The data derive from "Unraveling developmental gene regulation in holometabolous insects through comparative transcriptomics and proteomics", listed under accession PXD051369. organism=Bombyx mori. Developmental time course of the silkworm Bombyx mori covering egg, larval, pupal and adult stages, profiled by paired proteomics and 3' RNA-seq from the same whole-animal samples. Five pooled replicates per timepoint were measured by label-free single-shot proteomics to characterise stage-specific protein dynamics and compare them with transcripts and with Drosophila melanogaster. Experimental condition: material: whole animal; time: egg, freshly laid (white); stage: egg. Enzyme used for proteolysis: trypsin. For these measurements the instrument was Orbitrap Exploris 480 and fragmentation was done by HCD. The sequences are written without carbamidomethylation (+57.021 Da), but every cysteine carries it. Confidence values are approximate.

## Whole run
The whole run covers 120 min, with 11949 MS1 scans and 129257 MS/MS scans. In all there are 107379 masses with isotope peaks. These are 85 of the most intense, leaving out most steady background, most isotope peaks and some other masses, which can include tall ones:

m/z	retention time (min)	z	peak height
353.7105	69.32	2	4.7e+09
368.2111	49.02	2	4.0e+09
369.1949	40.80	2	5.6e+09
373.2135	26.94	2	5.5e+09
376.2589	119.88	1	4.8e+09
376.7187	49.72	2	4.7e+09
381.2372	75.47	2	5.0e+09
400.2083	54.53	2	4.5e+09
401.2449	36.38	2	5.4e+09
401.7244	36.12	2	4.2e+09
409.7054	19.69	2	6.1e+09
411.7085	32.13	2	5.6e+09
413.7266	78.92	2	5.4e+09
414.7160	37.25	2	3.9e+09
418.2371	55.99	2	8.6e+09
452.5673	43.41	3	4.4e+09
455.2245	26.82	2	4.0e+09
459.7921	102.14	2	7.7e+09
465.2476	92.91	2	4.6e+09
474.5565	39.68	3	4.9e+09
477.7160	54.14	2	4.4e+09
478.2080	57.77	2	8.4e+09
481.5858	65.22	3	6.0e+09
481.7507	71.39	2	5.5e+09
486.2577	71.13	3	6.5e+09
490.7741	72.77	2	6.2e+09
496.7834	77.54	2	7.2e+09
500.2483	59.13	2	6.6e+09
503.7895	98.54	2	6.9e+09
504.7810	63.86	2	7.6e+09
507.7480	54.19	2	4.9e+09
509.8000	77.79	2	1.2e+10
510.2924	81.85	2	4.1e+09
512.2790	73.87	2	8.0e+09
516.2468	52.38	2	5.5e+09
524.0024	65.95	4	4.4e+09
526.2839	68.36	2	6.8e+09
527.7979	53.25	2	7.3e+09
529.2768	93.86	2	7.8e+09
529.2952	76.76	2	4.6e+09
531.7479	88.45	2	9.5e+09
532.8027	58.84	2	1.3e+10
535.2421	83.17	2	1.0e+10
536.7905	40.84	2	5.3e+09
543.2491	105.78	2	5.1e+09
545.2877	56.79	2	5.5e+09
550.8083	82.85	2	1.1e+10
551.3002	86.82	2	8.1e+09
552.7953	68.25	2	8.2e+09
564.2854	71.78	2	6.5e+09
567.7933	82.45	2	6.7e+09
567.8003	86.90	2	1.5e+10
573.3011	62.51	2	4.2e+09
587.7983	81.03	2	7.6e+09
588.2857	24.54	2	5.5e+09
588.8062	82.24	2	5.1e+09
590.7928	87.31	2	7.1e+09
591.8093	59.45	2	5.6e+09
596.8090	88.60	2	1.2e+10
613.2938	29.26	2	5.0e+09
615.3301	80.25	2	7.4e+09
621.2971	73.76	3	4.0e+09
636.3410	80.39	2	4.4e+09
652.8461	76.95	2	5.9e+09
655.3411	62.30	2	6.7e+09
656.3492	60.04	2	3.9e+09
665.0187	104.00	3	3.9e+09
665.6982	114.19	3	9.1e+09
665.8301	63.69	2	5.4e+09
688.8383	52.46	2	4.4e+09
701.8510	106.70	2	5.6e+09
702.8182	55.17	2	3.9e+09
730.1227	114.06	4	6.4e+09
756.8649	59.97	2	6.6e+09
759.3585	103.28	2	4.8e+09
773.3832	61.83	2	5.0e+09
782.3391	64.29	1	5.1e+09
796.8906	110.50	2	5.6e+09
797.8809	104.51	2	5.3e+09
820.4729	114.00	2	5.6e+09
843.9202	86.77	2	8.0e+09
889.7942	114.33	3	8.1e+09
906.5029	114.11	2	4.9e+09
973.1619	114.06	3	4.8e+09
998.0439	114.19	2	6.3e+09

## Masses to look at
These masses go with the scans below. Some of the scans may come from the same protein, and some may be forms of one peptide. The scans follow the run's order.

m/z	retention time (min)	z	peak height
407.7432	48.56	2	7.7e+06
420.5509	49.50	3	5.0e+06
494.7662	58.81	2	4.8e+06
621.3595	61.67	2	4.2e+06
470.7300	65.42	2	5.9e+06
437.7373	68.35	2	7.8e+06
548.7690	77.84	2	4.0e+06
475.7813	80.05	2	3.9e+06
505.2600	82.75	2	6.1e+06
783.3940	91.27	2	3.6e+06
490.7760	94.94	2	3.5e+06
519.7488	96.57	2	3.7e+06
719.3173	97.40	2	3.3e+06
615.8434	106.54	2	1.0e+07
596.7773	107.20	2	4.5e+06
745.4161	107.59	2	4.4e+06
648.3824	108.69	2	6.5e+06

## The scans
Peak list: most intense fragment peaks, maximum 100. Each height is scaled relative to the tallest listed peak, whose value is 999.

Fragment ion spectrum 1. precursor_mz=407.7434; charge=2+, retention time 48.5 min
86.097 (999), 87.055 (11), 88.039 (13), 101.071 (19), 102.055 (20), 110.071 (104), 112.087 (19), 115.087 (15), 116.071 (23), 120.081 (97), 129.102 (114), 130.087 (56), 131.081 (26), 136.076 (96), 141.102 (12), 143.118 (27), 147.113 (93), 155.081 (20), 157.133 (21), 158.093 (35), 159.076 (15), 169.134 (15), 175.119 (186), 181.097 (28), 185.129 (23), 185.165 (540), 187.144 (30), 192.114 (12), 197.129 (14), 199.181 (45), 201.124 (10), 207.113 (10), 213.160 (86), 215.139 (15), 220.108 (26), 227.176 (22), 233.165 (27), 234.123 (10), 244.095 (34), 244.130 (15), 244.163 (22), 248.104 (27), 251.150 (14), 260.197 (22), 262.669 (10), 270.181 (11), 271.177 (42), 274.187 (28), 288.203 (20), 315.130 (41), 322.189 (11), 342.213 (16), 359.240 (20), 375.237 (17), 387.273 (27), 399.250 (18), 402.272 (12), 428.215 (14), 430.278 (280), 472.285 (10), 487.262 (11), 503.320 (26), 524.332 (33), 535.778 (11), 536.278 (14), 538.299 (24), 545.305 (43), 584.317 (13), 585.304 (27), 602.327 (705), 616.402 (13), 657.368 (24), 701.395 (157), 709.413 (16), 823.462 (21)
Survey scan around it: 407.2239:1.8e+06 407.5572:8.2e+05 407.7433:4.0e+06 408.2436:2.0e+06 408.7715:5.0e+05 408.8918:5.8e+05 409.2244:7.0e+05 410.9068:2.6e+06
Ion assignments: 86.097 = immonium L/I, 88.039 = immonium D, 112.087 = immonium R-NH3, 157.133 = int(AL-CO), 158.093 = y1-NH3, 175.119 = y1, 185.129 = int(AL), 185.165 = a2, 213.160 = b2, 244.095 = int(GDA), 270.181 = b3, 271.177 = y2-NH3, 288.203 = y2, 315.130 = int(GDAA), 342.213 = y3-NH3, 359.240 = y3, 430.278 = y4, 545.305 = y5, 584.317 = y6-H2O, 585.304 = y6-NH3, 602.327 = y6, 701.395 = y7
Candidate sequences: {"LVGDAALR": "99%"}
From: Vitellogenin domain-containing protein (101743290, A0A8R2M810)

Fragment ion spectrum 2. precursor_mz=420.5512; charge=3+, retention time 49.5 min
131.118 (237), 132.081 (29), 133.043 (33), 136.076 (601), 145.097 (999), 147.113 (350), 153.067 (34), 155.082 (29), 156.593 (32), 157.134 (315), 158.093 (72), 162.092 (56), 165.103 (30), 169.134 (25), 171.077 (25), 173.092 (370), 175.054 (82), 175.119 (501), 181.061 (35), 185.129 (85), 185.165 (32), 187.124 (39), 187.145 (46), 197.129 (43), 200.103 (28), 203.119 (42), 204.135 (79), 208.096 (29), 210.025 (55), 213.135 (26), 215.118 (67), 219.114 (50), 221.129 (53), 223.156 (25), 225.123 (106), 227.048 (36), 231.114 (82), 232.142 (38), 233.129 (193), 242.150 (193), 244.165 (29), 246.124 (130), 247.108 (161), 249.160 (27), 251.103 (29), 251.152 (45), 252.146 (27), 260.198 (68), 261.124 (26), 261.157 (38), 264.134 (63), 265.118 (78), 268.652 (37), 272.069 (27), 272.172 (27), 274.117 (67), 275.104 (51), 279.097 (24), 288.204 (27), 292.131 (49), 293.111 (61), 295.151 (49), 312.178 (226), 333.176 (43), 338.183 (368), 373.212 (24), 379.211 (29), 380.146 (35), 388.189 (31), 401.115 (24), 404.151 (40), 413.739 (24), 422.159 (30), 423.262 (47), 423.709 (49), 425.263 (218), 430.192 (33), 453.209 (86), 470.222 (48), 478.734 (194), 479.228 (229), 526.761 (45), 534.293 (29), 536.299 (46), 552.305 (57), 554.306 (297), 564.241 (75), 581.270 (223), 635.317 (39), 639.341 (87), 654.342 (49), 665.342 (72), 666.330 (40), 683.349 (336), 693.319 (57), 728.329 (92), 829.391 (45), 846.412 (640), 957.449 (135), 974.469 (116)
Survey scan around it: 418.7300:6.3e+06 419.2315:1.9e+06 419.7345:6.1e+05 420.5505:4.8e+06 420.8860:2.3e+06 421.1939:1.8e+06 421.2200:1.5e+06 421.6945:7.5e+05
Ion assignments: 136.076 = immonium Y, 145.097 = a2, 155.082 = b2-H2O, 156.593 = y2++, 157.134 = int(AL-CO), 158.093 = y1-NH3, 173.092 = b2, 175.119 = y1, 185.129 = int(AL), 213.135 = y3++, 223.156 = int(LH-CO), 242.150 = int(LQ), 251.152 = int(LH), 264.134 = int(QY-CO), 265.118 = int(YE-CO), 268.652 = y4-H2O++, 275.104 = int(YE-H2O), 292.131 = int(QY), 293.111 = int(YE), 295.151 = y2-NH3, 312.178 = y2, 333.176 = y5-H2O++, 422.159 = int(YEE), 423.709 = y6++, 425.263 = y3, 478.734 = y7-H2O++, 479.228 = y7-NH3++, 536.299 = y4-H2O, 554.306 = y4, 665.342 = y5-H2O, 683.349 = y5, 829.391 = y6-NH3, 846.412 = y6, 957.449 = y7-NH3, 974.469 = y7
Candidate sequences: {"TALQYEELHR": "99%"}
From: Vitellogenin domain-containing protein (101743290, A0A8R2M810)

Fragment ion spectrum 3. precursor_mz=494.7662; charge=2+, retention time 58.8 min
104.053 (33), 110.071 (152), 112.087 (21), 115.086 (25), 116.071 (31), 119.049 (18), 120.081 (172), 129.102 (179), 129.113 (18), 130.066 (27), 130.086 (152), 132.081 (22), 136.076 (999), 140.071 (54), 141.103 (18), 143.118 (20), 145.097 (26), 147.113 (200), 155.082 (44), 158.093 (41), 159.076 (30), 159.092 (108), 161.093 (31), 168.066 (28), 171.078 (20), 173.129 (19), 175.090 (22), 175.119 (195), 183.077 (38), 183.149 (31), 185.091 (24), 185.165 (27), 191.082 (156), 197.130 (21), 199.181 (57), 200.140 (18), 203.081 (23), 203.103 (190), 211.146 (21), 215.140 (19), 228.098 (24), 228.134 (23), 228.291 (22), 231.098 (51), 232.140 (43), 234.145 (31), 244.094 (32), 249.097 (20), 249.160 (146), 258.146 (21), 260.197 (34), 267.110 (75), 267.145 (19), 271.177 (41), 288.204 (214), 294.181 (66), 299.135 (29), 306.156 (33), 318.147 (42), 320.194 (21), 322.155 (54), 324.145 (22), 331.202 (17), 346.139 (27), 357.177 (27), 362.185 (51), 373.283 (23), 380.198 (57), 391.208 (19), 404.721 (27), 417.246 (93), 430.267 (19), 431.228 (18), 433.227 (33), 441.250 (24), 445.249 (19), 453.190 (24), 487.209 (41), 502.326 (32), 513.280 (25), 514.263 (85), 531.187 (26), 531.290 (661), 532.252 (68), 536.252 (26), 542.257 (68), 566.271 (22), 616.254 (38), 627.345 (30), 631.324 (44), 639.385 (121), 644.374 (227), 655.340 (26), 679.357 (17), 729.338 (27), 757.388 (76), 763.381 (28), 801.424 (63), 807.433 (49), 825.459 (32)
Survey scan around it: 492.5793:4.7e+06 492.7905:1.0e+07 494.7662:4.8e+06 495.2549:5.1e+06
Ion assignments: 110.071 = immonium H, 129.102 = y1-H2O, 130.086 = y1-NH3, 136.076 = immonium Y, 147.113 = y1, 159.092 = immonium W, 260.197 = y2, 320.194 = y5++, 322.155 = a2, 373.283 = y3, 404.721 = y6-NH3++, 453.190 = int(WHE), 487.209 = b3, 502.326 = y4, 566.271 = int(WHEL), 616.254 = b4, 639.385 = y5, 729.338 = b5, 825.459 = y6
Candidate sequences: {"YWHELLK": "99%"}
From: Vitellogenin domain-containing protein (101743290, A0A8R2M810)

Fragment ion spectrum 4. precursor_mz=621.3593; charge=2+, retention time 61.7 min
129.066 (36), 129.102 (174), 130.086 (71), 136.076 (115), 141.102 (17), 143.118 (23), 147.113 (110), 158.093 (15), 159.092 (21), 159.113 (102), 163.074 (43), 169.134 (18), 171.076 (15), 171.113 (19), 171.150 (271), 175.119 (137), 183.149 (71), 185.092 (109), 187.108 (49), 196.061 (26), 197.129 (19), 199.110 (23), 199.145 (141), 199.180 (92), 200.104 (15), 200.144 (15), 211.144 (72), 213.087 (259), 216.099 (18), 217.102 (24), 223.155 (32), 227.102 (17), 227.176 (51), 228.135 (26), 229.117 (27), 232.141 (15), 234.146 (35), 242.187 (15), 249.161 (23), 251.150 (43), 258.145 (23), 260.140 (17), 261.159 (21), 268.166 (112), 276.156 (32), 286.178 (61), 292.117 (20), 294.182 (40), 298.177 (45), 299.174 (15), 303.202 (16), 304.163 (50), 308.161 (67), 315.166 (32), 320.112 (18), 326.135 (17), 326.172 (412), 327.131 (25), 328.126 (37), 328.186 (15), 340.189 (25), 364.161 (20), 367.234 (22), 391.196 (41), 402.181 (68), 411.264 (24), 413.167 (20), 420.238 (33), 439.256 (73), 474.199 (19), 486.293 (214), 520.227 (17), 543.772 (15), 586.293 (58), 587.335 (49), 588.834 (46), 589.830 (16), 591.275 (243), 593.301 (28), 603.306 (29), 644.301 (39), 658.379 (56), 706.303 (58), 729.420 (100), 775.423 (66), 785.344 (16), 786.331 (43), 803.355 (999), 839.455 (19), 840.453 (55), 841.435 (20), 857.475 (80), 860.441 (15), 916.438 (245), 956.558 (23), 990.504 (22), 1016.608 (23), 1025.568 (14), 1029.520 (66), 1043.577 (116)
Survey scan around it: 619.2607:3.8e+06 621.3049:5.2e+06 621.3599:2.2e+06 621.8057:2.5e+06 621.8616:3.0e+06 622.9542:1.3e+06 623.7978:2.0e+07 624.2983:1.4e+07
Ion assignments: 129.102 = y1-H2O, 130.086 = y1-NH3, 147.113 = y1, 171.150 = a2, 199.145 = b2, 258.145 = y2-H2O, 268.166 = b3-H2O, 276.156 = y2, 286.178 = b3, 299.174 = int(VQA), 315.166 = int(SVQ), 340.189 = int(PLE), 367.234 = b4-H2O, 420.238 = y8-H2O++, 486.293 = y4, 658.379 = y6, 729.420 = y7, 840.453 = y8-NH3, 857.475 = y8, 1025.568 = y10-H2O, 1043.577 = y10
Candidate sequences: {"VVSVQAATPLEK": "99%"}
From: Vitellogenin domain-containing protein (101743290, A0A8R2M810)
Looks chimeric with: DPILPDAESER/2 at m/z 621.30, with 175.119 = y1, 213.087 = b2, 304.163 = y2, 326.172 = b3, 391.196 = y3, 439.256 = b4, 591.275 = y5, 706.303 = y6, 803.355 = y7, 916.438 = y8, 1029.520 = y9

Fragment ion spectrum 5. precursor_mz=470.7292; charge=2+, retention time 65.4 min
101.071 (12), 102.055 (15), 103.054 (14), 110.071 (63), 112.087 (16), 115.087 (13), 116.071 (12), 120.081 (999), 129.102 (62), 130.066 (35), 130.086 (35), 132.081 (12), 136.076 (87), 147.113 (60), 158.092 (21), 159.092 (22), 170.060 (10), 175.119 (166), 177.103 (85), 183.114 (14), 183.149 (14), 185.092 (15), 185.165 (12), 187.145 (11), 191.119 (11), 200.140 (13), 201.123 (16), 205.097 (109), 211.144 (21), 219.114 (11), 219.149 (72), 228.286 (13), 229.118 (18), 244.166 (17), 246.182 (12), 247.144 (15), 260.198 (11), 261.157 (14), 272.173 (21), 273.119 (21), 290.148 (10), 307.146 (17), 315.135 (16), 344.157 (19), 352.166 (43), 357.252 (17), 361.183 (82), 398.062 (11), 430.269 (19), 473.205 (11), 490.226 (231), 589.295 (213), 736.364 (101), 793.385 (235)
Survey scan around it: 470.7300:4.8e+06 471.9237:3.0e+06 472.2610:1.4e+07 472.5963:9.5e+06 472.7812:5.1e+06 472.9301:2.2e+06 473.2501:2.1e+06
Ion assignments: 102.055 = immonium E, 112.087 = immonium R-NH3, 120.081 = immonium F, 158.092 = y1-NH3, 175.119 = y1, 177.103 = a2, 201.123 = int(VE-CO), 205.097 = b2, 219.149 = int(FV-CO), 229.118 = int(VE), 247.144 = int(FV), 273.119 = y2-NH3, 290.148 = y2, 344.157 = y3-NH3, 352.166 = b3, 361.183 = y3, 473.205 = y4-NH3, 490.226 = y4, 589.295 = y5, 736.364 = y6, 793.385 = y7
Candidate sequences: {"FGFVEADR": "99%"}
From: Vitellogenin domain-containing protein (101743290, A0A8R2M810)

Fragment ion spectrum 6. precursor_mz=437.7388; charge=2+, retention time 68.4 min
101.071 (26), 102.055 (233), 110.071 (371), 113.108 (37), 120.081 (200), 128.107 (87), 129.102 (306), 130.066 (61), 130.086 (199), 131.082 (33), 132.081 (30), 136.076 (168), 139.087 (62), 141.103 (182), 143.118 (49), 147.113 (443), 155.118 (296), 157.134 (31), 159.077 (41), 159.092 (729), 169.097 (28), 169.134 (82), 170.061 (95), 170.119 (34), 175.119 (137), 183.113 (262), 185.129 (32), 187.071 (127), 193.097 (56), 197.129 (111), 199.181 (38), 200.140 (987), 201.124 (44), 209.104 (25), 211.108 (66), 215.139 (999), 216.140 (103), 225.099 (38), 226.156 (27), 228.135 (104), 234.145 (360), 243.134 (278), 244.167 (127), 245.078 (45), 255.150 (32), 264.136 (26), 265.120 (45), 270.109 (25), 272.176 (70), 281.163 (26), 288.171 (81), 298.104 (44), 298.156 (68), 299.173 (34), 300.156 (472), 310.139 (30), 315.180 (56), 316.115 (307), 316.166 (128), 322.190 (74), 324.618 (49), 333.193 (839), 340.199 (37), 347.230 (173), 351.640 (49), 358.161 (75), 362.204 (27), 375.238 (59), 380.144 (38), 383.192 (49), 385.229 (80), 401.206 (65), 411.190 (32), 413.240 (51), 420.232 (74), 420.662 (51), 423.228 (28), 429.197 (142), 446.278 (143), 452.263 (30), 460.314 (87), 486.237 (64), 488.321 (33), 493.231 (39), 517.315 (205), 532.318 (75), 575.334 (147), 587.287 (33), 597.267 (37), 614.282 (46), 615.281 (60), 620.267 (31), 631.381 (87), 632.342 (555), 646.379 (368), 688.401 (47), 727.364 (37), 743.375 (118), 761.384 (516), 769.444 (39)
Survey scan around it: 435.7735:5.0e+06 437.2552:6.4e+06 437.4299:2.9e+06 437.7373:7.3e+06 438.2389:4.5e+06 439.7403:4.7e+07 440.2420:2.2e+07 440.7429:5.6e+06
Ion assignments: 102.055 = immonium E, 129.102 = y1-H2O, 130.086 = y1-NH3, 147.113 = y1, 159.092 = immonium W, 215.139 = a2, 243.134 = b2, 298.104 = int(EDA-H2O), 300.156 = int(DAL), 315.180 = y2-H2O, 316.115 = int(EDA), 316.166 = y2-NH3, 333.193 = y2, 358.161 = b3, 401.206 = a4, 411.190 = b4-H2O, 429.197 = b4, 446.278 = y3, 486.237 = int(DALW), 517.315 = y4, 632.342 = y5, 743.375 = y6-H2O, 761.384 = y6
Candidate sequences: {"LEDALWK": "99%"}
From: Vitellogenin domain-containing protein (101743290, A0A8R2M810)
Looks chimeric with: NIADIISK/2 at m/z 437.26, with 228.135 = b2, 234.145 = y2, 299.173 = b3, 347.230 = y3, 460.314 = y4, 646.379 = y6

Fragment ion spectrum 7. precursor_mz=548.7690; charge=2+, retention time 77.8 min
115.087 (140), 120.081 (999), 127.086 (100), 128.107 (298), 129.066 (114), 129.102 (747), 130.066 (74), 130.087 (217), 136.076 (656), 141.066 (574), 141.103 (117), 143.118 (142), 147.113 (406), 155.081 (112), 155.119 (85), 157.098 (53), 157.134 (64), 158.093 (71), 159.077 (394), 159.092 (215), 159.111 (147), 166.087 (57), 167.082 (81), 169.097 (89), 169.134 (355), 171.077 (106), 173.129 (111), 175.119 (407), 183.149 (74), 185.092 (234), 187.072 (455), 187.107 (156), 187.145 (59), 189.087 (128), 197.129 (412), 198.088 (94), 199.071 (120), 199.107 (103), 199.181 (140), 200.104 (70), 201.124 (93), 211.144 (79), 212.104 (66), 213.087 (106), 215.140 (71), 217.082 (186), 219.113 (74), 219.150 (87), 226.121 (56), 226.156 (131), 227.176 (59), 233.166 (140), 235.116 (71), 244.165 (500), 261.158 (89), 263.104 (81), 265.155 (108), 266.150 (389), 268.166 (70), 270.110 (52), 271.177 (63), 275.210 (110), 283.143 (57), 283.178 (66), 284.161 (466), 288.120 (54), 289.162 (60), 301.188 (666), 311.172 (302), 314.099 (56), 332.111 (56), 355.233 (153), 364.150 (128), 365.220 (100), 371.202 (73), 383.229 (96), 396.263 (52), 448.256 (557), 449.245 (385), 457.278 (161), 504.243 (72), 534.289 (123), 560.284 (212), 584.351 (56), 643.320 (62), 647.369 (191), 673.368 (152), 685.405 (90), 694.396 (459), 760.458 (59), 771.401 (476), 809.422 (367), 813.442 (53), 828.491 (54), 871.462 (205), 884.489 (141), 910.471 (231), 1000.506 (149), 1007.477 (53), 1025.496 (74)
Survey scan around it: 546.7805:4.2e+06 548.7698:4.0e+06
Ion assignments: 120.081 = immonium F, 129.102 = y1-H2O, 130.087 = y1-NH3, 147.113 = y1, 159.077 = a2, 187.072 = b2, 226.156 = y2-H2O, 244.165 = y2, 270.110 = b3-H2O, 283.178 = y3-H2O, 284.161 = y3-NH3, 288.120 = b3, 301.188 = y3, 314.099 = int(DTD-H2O), 332.111 = int(DTD), 364.150 = int(TDF), 448.256 = y4, 504.243 = y9-H2O++, 694.396 = y6, 809.422 = y7, 910.471 = y8, 1007.477 = y9-H2O, 1025.496 = y9
Candidate sequences: {"ADTDFVFGPK": "99%"}
From: Vitellogenin domain-containing protein (101743290, A0A8R2M810)
Looks chimeric with: RVDITADIILSGDKK/3 at m/z 548.65, with 275.210 = y2, 371.202 = b3, 534.289 = y5, 760.458 = y7, 771.401 = b7, 884.489 = b8

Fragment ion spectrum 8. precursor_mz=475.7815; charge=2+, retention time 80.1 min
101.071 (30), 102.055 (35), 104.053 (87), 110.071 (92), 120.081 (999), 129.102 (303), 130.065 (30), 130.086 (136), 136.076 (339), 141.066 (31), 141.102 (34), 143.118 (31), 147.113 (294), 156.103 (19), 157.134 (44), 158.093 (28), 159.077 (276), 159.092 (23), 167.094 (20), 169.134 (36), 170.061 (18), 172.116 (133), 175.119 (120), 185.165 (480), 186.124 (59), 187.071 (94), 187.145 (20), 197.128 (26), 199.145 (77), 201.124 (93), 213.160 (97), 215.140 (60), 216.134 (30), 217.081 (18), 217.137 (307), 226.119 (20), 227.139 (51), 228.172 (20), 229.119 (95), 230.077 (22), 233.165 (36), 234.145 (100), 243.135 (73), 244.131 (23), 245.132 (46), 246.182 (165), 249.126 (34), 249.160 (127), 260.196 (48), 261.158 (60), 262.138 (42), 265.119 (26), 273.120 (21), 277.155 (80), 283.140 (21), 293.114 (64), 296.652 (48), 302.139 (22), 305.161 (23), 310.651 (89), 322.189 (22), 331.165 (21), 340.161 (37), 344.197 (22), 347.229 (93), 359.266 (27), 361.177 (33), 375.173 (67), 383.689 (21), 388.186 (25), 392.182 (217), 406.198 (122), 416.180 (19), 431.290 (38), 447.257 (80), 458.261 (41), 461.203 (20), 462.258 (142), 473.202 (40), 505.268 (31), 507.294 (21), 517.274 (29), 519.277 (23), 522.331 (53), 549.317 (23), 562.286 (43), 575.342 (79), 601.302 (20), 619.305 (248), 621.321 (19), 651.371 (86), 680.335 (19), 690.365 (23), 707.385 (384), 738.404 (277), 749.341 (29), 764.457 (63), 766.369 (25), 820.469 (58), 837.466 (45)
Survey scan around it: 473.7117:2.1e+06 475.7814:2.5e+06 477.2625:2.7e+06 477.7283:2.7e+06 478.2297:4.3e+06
Ion assignments: 129.102 = y1-H2O, 130.086 = y1-NH3, 136.076 = immonium Y, 147.113 = y1, 185.165 = a2, 213.160 = b2, 216.134 = y2-H2O, 234.145 = y2, 347.229 = y3, 392.182 = int(YID), 462.258 = y4, 505.268 = int(YIDL), 575.342 = y5, 738.404 = y6, 837.466 = y7
Candidate sequences: {"LVYIDLSK": "99%"}
From: Vitellogenin domain-containing protein (101743290, A0A8R2M810)

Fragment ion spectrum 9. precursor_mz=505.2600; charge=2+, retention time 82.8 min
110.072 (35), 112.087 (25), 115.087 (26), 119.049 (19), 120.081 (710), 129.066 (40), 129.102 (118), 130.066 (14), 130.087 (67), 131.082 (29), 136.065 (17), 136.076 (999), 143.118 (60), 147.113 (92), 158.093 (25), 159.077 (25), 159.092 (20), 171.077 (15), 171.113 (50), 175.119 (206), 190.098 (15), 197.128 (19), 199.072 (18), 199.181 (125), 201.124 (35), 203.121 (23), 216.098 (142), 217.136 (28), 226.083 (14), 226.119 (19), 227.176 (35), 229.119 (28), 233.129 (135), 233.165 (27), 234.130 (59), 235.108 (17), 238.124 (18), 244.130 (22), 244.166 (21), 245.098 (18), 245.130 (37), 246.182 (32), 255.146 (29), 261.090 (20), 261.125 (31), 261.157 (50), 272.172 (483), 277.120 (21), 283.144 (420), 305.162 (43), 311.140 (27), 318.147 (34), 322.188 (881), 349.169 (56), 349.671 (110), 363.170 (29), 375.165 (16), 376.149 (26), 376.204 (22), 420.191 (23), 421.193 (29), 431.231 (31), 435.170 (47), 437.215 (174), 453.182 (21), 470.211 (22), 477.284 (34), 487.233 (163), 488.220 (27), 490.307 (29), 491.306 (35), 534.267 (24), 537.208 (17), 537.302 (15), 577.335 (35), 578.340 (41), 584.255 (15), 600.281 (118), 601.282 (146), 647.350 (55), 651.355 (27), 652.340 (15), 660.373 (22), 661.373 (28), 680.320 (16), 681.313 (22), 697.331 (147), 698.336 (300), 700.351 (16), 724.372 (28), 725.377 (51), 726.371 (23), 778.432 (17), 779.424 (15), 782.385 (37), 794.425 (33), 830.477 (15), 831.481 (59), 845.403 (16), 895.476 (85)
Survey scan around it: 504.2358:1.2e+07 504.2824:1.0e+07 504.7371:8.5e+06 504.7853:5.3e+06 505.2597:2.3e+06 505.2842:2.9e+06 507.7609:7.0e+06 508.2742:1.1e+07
Ion assignments: 112.087 = immonium R-NH3, 120.081 = immonium F, 158.093 = y1-NH3, 175.119 = y1, 199.072 = b2-NH3, 216.098 = b2, 255.146 = y2-NH3, 272.172 = y2, 363.170 = b3, 534.267 = y4, 647.350 = y5, 794.425 = y6
Candidate sequences: {"TNFIFDPR": "95%"}
From: Vitellogenin domain-containing protein (101743290, A0A8R2M810)

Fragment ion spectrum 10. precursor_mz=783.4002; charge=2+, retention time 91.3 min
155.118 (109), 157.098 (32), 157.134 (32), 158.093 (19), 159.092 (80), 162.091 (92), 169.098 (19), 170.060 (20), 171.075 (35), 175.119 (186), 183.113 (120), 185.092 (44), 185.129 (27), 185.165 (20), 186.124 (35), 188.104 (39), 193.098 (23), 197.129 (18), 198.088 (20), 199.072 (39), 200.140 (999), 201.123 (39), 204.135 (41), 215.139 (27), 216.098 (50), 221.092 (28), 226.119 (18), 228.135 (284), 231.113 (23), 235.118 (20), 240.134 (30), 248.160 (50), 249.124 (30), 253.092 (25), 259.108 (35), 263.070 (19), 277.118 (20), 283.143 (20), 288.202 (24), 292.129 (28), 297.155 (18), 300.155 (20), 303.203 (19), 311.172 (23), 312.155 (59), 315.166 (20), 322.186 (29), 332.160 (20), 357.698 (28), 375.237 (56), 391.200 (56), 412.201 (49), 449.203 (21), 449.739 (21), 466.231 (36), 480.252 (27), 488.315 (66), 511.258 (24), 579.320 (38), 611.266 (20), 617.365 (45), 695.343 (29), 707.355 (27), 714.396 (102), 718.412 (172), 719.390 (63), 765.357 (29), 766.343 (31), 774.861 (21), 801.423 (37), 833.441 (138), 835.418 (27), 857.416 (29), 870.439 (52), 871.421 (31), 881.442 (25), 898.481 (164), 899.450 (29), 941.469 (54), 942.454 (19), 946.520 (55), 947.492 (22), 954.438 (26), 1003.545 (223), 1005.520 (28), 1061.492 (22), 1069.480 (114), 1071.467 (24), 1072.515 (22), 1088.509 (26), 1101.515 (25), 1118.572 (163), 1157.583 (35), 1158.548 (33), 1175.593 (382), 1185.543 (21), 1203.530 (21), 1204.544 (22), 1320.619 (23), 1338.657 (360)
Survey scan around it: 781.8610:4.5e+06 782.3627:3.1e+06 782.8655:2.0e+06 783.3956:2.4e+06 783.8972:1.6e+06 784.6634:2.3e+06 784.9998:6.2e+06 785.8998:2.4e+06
Ion assignments: 158.093 = y1-NH3, 175.119 = y1, 183.113 = int(LS-H2O), 193.098 = int(YG-CO), 200.140 = a2, 201.123 = int(LS), 221.092 = int(YG), 228.135 = b2, 288.202 = y2, 375.237 = y3, 391.200 = b3, 449.203 = int(IYGN(deam)), 617.365 = y5, 718.412 = y6, 833.441 = y7, 946.520 = y8, 1003.545 = y9, 1118.572 = y10, 1157.583 = y11-H2O, 1175.593 = y11, 1338.657 = y12
Candidate sequences: {"NIYGN(deam)GLDTELSIR": "90%"}
From: Vitellogenin domain-containing protein (101743290, A0A8R2M810)

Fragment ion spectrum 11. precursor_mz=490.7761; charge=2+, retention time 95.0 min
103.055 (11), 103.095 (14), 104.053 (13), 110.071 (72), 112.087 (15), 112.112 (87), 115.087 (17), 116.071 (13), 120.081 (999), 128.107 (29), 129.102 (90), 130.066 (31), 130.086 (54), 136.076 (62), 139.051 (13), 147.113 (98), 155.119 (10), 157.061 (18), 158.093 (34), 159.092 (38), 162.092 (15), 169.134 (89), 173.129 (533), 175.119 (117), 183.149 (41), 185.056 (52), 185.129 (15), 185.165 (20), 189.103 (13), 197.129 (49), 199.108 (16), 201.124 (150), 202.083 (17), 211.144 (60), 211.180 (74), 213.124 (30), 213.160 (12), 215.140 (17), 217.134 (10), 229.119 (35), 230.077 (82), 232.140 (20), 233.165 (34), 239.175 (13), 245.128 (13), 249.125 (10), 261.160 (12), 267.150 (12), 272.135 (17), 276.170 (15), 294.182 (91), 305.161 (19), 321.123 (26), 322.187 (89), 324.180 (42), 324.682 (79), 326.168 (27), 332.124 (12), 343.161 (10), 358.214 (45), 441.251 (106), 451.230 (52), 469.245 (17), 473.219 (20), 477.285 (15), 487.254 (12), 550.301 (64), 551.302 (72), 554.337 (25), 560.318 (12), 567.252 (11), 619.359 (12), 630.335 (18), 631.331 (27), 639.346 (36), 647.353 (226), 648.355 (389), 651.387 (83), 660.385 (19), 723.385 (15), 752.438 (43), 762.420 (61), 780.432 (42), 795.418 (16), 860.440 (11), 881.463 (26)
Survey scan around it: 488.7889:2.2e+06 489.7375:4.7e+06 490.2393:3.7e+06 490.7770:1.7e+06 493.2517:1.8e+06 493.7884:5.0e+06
Ion assignments: 120.081 = immonium F, 129.102 = y1-H2O, 130.086 = y1-NH3, 147.113 = y1, 173.129 = a2, 183.149 = int(PL-CO), 201.124 = b2, 211.144 = int(PL), 233.165 = int(LF-CO), 261.160 = int(LF), 276.170 = y2-H2O, 294.182 = y2, 358.214 = int(PLF), 441.251 = y3, 487.254 = int(EPLF), 554.337 = y4, 651.387 = y5, 762.420 = y6-H2O, 780.432 = y6
Candidate sequences: {"SIEPLFFK": "99%"}
From: Vitellogenin domain-containing protein (101743290, A0A8R2M810)

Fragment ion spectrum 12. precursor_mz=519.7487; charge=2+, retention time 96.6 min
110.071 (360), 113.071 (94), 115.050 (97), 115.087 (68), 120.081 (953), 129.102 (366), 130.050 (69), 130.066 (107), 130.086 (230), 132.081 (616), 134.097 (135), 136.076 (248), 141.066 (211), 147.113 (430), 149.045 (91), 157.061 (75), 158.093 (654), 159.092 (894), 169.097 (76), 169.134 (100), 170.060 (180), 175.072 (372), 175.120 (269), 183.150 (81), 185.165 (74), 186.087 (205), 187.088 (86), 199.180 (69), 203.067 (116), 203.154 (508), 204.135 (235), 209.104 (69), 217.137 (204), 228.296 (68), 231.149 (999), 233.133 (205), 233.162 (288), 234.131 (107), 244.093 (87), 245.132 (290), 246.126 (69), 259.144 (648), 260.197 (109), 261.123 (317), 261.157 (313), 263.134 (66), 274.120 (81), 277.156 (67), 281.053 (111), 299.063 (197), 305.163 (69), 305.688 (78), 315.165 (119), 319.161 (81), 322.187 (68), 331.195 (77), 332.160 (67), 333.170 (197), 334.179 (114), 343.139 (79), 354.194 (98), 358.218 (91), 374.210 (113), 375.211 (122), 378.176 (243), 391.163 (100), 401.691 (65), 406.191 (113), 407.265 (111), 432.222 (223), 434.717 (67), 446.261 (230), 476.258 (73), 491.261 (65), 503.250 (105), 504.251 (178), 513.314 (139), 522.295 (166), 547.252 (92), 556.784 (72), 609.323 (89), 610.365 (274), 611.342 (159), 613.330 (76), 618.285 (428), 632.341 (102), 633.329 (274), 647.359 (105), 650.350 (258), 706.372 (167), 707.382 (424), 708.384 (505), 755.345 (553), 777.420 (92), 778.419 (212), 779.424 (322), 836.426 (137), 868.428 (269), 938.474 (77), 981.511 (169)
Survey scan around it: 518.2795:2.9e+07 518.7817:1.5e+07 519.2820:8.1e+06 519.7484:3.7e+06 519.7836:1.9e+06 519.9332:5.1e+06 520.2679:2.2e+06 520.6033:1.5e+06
Ion assignments: 120.081 = immonium F, 129.102 = y1-H2O, 130.086 = y1-NH3, 147.113 = y1, 159.092 = immonium W, 175.072 = a2, 203.067 = b2, 260.197 = y2, 391.163 = int(QDF), 407.265 = y3, 522.295 = y4, 632.341 = y5-H2O, 633.329 = y5-NH3, 650.350 = y5, 836.426 = y6
Candidate sequences: {"DSWQDFLK": "99%"}
From: Vitellogenin domain-containing protein (101743290, A0A8R2M810)
Looks chimeric with: NAFLMLLHADQER/3 at m/z 519.93, with 175.120 = y1, 186.087 = b2, 432.222 = y3, 618.285 = y5, 755.345 = y6, 868.428 = y7, 981.511 = y8

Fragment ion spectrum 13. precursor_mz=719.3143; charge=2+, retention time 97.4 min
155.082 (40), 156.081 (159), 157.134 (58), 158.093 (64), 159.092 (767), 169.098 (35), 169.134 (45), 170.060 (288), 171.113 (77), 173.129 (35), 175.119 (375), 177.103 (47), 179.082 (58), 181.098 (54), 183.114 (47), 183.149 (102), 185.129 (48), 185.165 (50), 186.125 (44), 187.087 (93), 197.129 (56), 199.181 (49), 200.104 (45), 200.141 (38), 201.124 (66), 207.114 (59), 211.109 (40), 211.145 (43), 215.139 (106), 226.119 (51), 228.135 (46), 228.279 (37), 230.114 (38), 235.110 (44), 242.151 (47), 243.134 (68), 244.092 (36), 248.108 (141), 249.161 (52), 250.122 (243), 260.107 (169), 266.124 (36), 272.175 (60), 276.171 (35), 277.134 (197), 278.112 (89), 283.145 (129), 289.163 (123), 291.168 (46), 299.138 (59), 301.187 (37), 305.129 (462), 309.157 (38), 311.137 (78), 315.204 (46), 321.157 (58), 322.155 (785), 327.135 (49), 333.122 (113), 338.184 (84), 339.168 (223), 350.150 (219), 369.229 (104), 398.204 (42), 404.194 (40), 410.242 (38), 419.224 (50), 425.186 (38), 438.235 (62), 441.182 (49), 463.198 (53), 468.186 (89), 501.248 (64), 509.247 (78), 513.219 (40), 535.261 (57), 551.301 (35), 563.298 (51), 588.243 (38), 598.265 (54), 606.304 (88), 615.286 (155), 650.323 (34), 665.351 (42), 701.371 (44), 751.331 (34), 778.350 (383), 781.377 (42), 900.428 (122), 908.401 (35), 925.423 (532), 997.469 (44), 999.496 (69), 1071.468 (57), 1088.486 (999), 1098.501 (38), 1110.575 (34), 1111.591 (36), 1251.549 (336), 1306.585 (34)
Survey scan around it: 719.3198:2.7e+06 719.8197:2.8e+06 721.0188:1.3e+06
Ion assignments: 158.093 = y1-NH3, 159.092 = immonium W, 175.119 = y1, 278.112 = int(YN), 283.145 = int(YF-CO), 299.138 = int(YY-CO), 311.137 = int(YF), 321.157 = y2-NH3, 322.155 = a2, 327.135 = int(YY), 338.184 = y2, 350.150 = b2, 425.186 = int(FYN), 501.248 = y3, 513.219 = b3, 588.243 = int(YFYN), 598.265 = y4-NH3, 615.286 = y4, 778.350 = y5, 908.401 = y6-NH3, 925.423 = y6, 1071.468 = y7-NH3, 1088.486 = y7, 1251.549 = y8
Candidate sequences: {"WYYFYNYYR": "99%"}
From: Vitellogenin domain-containing protein (101743290, A0A8R2M810)

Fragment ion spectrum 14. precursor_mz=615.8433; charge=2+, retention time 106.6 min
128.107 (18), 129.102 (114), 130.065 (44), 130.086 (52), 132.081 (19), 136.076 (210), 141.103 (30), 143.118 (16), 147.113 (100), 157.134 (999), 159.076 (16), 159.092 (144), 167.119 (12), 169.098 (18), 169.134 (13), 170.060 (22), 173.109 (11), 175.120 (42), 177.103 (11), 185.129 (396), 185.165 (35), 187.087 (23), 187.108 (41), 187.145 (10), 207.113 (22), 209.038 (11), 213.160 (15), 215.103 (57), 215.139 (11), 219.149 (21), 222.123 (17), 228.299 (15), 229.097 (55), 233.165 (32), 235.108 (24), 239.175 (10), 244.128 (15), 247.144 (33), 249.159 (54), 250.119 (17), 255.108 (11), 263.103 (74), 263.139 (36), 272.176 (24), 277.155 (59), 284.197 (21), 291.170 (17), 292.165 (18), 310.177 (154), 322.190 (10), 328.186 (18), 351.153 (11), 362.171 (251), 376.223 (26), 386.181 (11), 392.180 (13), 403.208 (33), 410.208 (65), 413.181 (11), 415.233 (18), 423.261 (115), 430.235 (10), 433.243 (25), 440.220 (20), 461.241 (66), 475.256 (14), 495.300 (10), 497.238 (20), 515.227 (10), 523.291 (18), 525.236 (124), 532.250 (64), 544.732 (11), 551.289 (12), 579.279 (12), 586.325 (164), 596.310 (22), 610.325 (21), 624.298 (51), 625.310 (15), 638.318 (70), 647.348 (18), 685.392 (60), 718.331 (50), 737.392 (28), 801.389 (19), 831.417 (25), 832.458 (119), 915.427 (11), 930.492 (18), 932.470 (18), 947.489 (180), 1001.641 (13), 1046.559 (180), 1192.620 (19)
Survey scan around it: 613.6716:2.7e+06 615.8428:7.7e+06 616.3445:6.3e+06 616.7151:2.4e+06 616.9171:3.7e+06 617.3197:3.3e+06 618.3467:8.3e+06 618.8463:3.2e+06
Ion assignments: 129.102 = y1-H2O, 130.086 = y1-NH3, 136.076 = immonium Y, 147.113 = y1, 157.134 = a2, 167.119 = b2-H2O, 185.129 = b2, 185.165 = int(IV-CO), 187.108 = int(VD-CO), 213.160 = int(IV), 215.103 = int(VD), 219.149 = int(FV-CO), 235.108 = int(DF-CO), 247.144 = int(FV), 249.159 = int(YL-CO), 263.103 = int(DF), 263.139 = int(VY), 277.155 = int(YL), 284.197 = b3, 292.165 = y2-H2O, 310.177 = y2, 328.186 = int(IVD), 362.171 = int(VDF), 376.223 = int(VYL), 410.208 = int(FVY), 423.261 = y3, 440.220 = int(YLY), 461.241 = int(VDFV), 475.256 = int(IVDF), 523.291 = int(FVYL), 525.236 = int(DFVY), 586.325 = y4, 685.392 = y5, 832.458 = y6, 947.489 = y7, 1046.559 = y8
Candidate sequences: {"AIVDFVYLYK": "99%"}
From: Vitellogenin domain-containing protein (101743290, A0A8R2M810)

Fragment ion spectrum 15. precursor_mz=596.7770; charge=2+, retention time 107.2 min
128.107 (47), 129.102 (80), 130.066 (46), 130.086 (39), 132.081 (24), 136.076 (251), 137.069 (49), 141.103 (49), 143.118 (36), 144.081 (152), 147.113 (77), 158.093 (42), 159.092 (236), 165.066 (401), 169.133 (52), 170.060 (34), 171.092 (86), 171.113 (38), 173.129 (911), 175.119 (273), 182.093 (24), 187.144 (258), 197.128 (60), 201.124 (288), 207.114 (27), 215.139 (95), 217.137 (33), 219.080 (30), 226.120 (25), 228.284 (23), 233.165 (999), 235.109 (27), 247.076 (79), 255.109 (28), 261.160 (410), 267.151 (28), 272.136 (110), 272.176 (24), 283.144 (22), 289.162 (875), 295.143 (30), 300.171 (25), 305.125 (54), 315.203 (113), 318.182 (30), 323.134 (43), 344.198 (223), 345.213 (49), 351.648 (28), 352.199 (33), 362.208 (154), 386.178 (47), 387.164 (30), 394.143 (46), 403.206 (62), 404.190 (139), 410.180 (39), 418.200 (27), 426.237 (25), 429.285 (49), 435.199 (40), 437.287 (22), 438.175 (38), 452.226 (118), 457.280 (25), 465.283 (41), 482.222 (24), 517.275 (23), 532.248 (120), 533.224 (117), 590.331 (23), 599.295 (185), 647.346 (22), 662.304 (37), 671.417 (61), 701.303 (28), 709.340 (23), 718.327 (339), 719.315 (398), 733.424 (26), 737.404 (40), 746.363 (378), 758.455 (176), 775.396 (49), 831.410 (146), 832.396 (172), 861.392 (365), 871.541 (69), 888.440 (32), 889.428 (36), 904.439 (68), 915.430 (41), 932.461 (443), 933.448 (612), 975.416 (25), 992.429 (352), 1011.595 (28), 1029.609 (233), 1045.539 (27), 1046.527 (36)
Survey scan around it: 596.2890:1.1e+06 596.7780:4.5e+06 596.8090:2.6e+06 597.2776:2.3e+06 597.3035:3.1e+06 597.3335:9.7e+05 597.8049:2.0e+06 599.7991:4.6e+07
Ion assignments: 136.076 = immonium Y, 158.093 = y1-NH3, 173.129 = a2, 175.119 = y1, 201.124 = b2, 272.136 = y2-NH3, 289.162 = y2, 394.143 = int(MDF), 435.199 = y3-NH3, 452.226 = y3, 599.295 = y4, 746.363 = y5, 861.392 = y6, 992.429 = y7
Candidate sequences: {"SLMDFFYNR": "99%"}
From: Vitellogenin domain-containing protein (101743290, A0A8R2M810)
Looks chimeric with: FITLWENNR/2 at m/z 596.81, with 261.160 = b2, 362.208 = b3, 403.206 = y3, 532.248 = y4, 718.327 = y5, 831.410 = y6, 932.461 = y7, 1045.539 = y8

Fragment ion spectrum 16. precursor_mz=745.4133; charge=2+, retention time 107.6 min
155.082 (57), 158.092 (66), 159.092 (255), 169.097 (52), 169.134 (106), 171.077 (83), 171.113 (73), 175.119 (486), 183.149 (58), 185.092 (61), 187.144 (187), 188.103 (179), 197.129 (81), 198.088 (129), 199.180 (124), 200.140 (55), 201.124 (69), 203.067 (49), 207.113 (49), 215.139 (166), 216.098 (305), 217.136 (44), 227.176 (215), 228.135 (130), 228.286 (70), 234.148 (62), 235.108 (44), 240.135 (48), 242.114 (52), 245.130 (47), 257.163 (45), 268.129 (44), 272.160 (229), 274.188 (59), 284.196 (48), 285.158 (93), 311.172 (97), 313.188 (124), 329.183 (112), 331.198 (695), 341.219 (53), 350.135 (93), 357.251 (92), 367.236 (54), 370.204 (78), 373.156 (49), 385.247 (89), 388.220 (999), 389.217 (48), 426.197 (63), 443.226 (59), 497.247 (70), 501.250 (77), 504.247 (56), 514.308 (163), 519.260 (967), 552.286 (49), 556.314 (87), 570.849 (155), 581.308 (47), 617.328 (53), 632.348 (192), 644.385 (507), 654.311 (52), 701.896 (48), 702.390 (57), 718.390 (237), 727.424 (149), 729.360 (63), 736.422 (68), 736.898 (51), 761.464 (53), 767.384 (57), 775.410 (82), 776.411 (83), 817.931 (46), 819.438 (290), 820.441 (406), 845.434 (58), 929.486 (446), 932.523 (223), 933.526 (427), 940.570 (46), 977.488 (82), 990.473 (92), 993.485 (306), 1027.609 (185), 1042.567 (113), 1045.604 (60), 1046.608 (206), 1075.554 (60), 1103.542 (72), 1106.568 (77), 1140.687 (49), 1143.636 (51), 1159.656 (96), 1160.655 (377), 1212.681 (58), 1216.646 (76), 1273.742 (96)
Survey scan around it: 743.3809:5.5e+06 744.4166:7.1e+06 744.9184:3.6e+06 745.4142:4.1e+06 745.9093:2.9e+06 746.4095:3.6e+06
Ion assignments: 158.092 = y1-NH3, 175.119 = y1, 188.103 = a2, 198.088 = b2-H2O, 216.098 = b2, 257.163 = y2-NH3, 274.188 = y2, 311.172 = b3-H2O, 329.183 = b3, 341.219 = int(LNL), 426.197 = b4-NH3, 443.226 = b4, 556.314 = b5, 718.390 = y6, 819.438 = y7, 820.441 = y7 13C, 932.523 = y8, 933.526 = y8 13C, 1045.604 = y9, 1046.608 = y9 13C, 1159.656 = y10, 1160.655 = y10 13C
Candidate sequences: {"NTLNLITPFEAVR as its M+2 isotope": "90%"}
From: Vitellogenin domain-containing protein (101743290, A0A8R2M810)

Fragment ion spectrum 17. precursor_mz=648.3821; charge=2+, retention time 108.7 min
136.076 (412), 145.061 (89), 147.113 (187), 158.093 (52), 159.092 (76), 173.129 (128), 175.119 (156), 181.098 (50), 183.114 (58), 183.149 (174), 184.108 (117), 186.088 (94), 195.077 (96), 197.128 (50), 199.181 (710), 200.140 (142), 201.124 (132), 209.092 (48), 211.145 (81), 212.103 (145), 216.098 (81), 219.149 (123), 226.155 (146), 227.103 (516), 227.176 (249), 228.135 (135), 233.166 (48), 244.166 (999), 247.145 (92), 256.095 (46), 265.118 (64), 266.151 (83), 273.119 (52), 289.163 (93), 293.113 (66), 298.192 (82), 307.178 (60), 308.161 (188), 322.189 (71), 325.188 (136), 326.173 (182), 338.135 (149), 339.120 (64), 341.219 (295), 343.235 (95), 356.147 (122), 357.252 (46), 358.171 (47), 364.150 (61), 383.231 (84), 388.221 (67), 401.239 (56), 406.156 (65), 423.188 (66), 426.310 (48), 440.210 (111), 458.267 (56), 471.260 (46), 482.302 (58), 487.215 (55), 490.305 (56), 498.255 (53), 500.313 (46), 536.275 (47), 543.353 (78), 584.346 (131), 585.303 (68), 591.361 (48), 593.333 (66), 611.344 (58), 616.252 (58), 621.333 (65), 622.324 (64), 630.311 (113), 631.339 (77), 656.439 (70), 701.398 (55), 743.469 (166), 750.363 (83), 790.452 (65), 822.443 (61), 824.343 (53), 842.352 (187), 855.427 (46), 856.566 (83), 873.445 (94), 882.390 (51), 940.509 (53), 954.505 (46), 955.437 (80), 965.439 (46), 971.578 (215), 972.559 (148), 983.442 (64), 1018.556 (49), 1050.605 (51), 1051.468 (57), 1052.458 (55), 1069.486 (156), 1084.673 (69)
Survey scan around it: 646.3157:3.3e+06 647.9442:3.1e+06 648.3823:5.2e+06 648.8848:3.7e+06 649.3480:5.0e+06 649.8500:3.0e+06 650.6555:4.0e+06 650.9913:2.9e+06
Ion assignments: 147.113 = y1, 184.108 = a2, 195.077 = b2-NH3, 212.103 = b2, 226.155 = y2-H2O, 244.166 = y2, 307.178 = b3-H2O, 308.161 = b3-NH3, 325.188 = b3, 326.173 = int(PLD), 343.235 = y3, 401.239 = int(LSLS), 423.188 = b4-NH3, 536.275 = b5-NH3, 543.353 = y5, 591.361 = y11++, 622.324 = b6-H2O, 656.439 = y6, 743.469 = y7, 822.443 = b8-H2O, 971.578 = y9, 1084.673 = y10
Candidate sequences: {"NPLDLSLSLVPK": "99%"}
From: Vitellogenin domain-containing protein (101743290, A0A8R2M810)

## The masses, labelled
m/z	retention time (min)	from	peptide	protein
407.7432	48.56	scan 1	LVGDAALR	Vitellogenin domain-containing protein (A0A8R2M810)
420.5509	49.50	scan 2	TALQYEELHR	Vitellogenin domain-containing protein (A0A8R2M810)
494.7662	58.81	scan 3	YWHELLK	Vitellogenin domain-containing protein (A0A8R2M810)
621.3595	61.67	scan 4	VVSVQAATPLEK	Vitellogenin domain-containing protein (A0A8R2M810)
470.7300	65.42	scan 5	FGFVEADR	Vitellogenin domain-containing protein (A0A8R2M810)
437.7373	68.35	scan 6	LEDALWK	Vitellogenin domain-containing protein (A0A8R2M810)
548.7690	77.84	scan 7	ADTDFVFGPK	Vitellogenin domain-containing protein (A0A8R2M810)
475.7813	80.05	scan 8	LVYIDLSK	Vitellogenin domain-containing protein (A0A8R2M810)
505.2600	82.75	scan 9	TNFIFDPR	Vitellogenin domain-containing protein (A0A8R2M810)
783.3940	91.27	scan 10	NIYGN(deam)GLDTELSIR	Vitellogenin domain-containing protein (A0A8R2M810)
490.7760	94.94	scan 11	SIEPLFFK	Vitellogenin domain-containing protein (A0A8R2M810)
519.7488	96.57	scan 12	DSWQDFLK	Vitellogenin domain-containing protein (A0A8R2M810)
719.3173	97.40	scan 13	WYYFYNYYR	Vitellogenin domain-containing protein (A0A8R2M810)
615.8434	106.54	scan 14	AIVDFVYLYK	Vitellogenin domain-containing protein (A0A8R2M810)
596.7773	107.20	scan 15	SLMDFFYNR	Vitellogenin domain-containing protein (A0A8R2M810)
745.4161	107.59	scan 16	NTLNLITPFEAVR as its M+2 isotope	Vitellogenin domain-containing protein (A0A8R2M810)
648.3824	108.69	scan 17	NPLDLSLSLVPK	Vitellogenin domain-containing protein (A0A8R2M810)

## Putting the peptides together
- Scans 1, 2, 3, 4, 5, 6, 7, 8, 9, 10, 11, 12, 13, 14, 15, 16 and 17: 17 peptides of Vitellogenin domain-containing protein (101743290, A0A8R2M810). These scans cover residues 1772-1779, 1854-1863, 1880-1893, 1999-2011, 2087-2093, 2278-2289, 2364-2375, 2381-2390, 3015-3023, 3357-3371, 3386-3394, 3464-3471, 3519-3528, 3532-3539, 3666-3673 and 4056-4063 of its 4169 residues.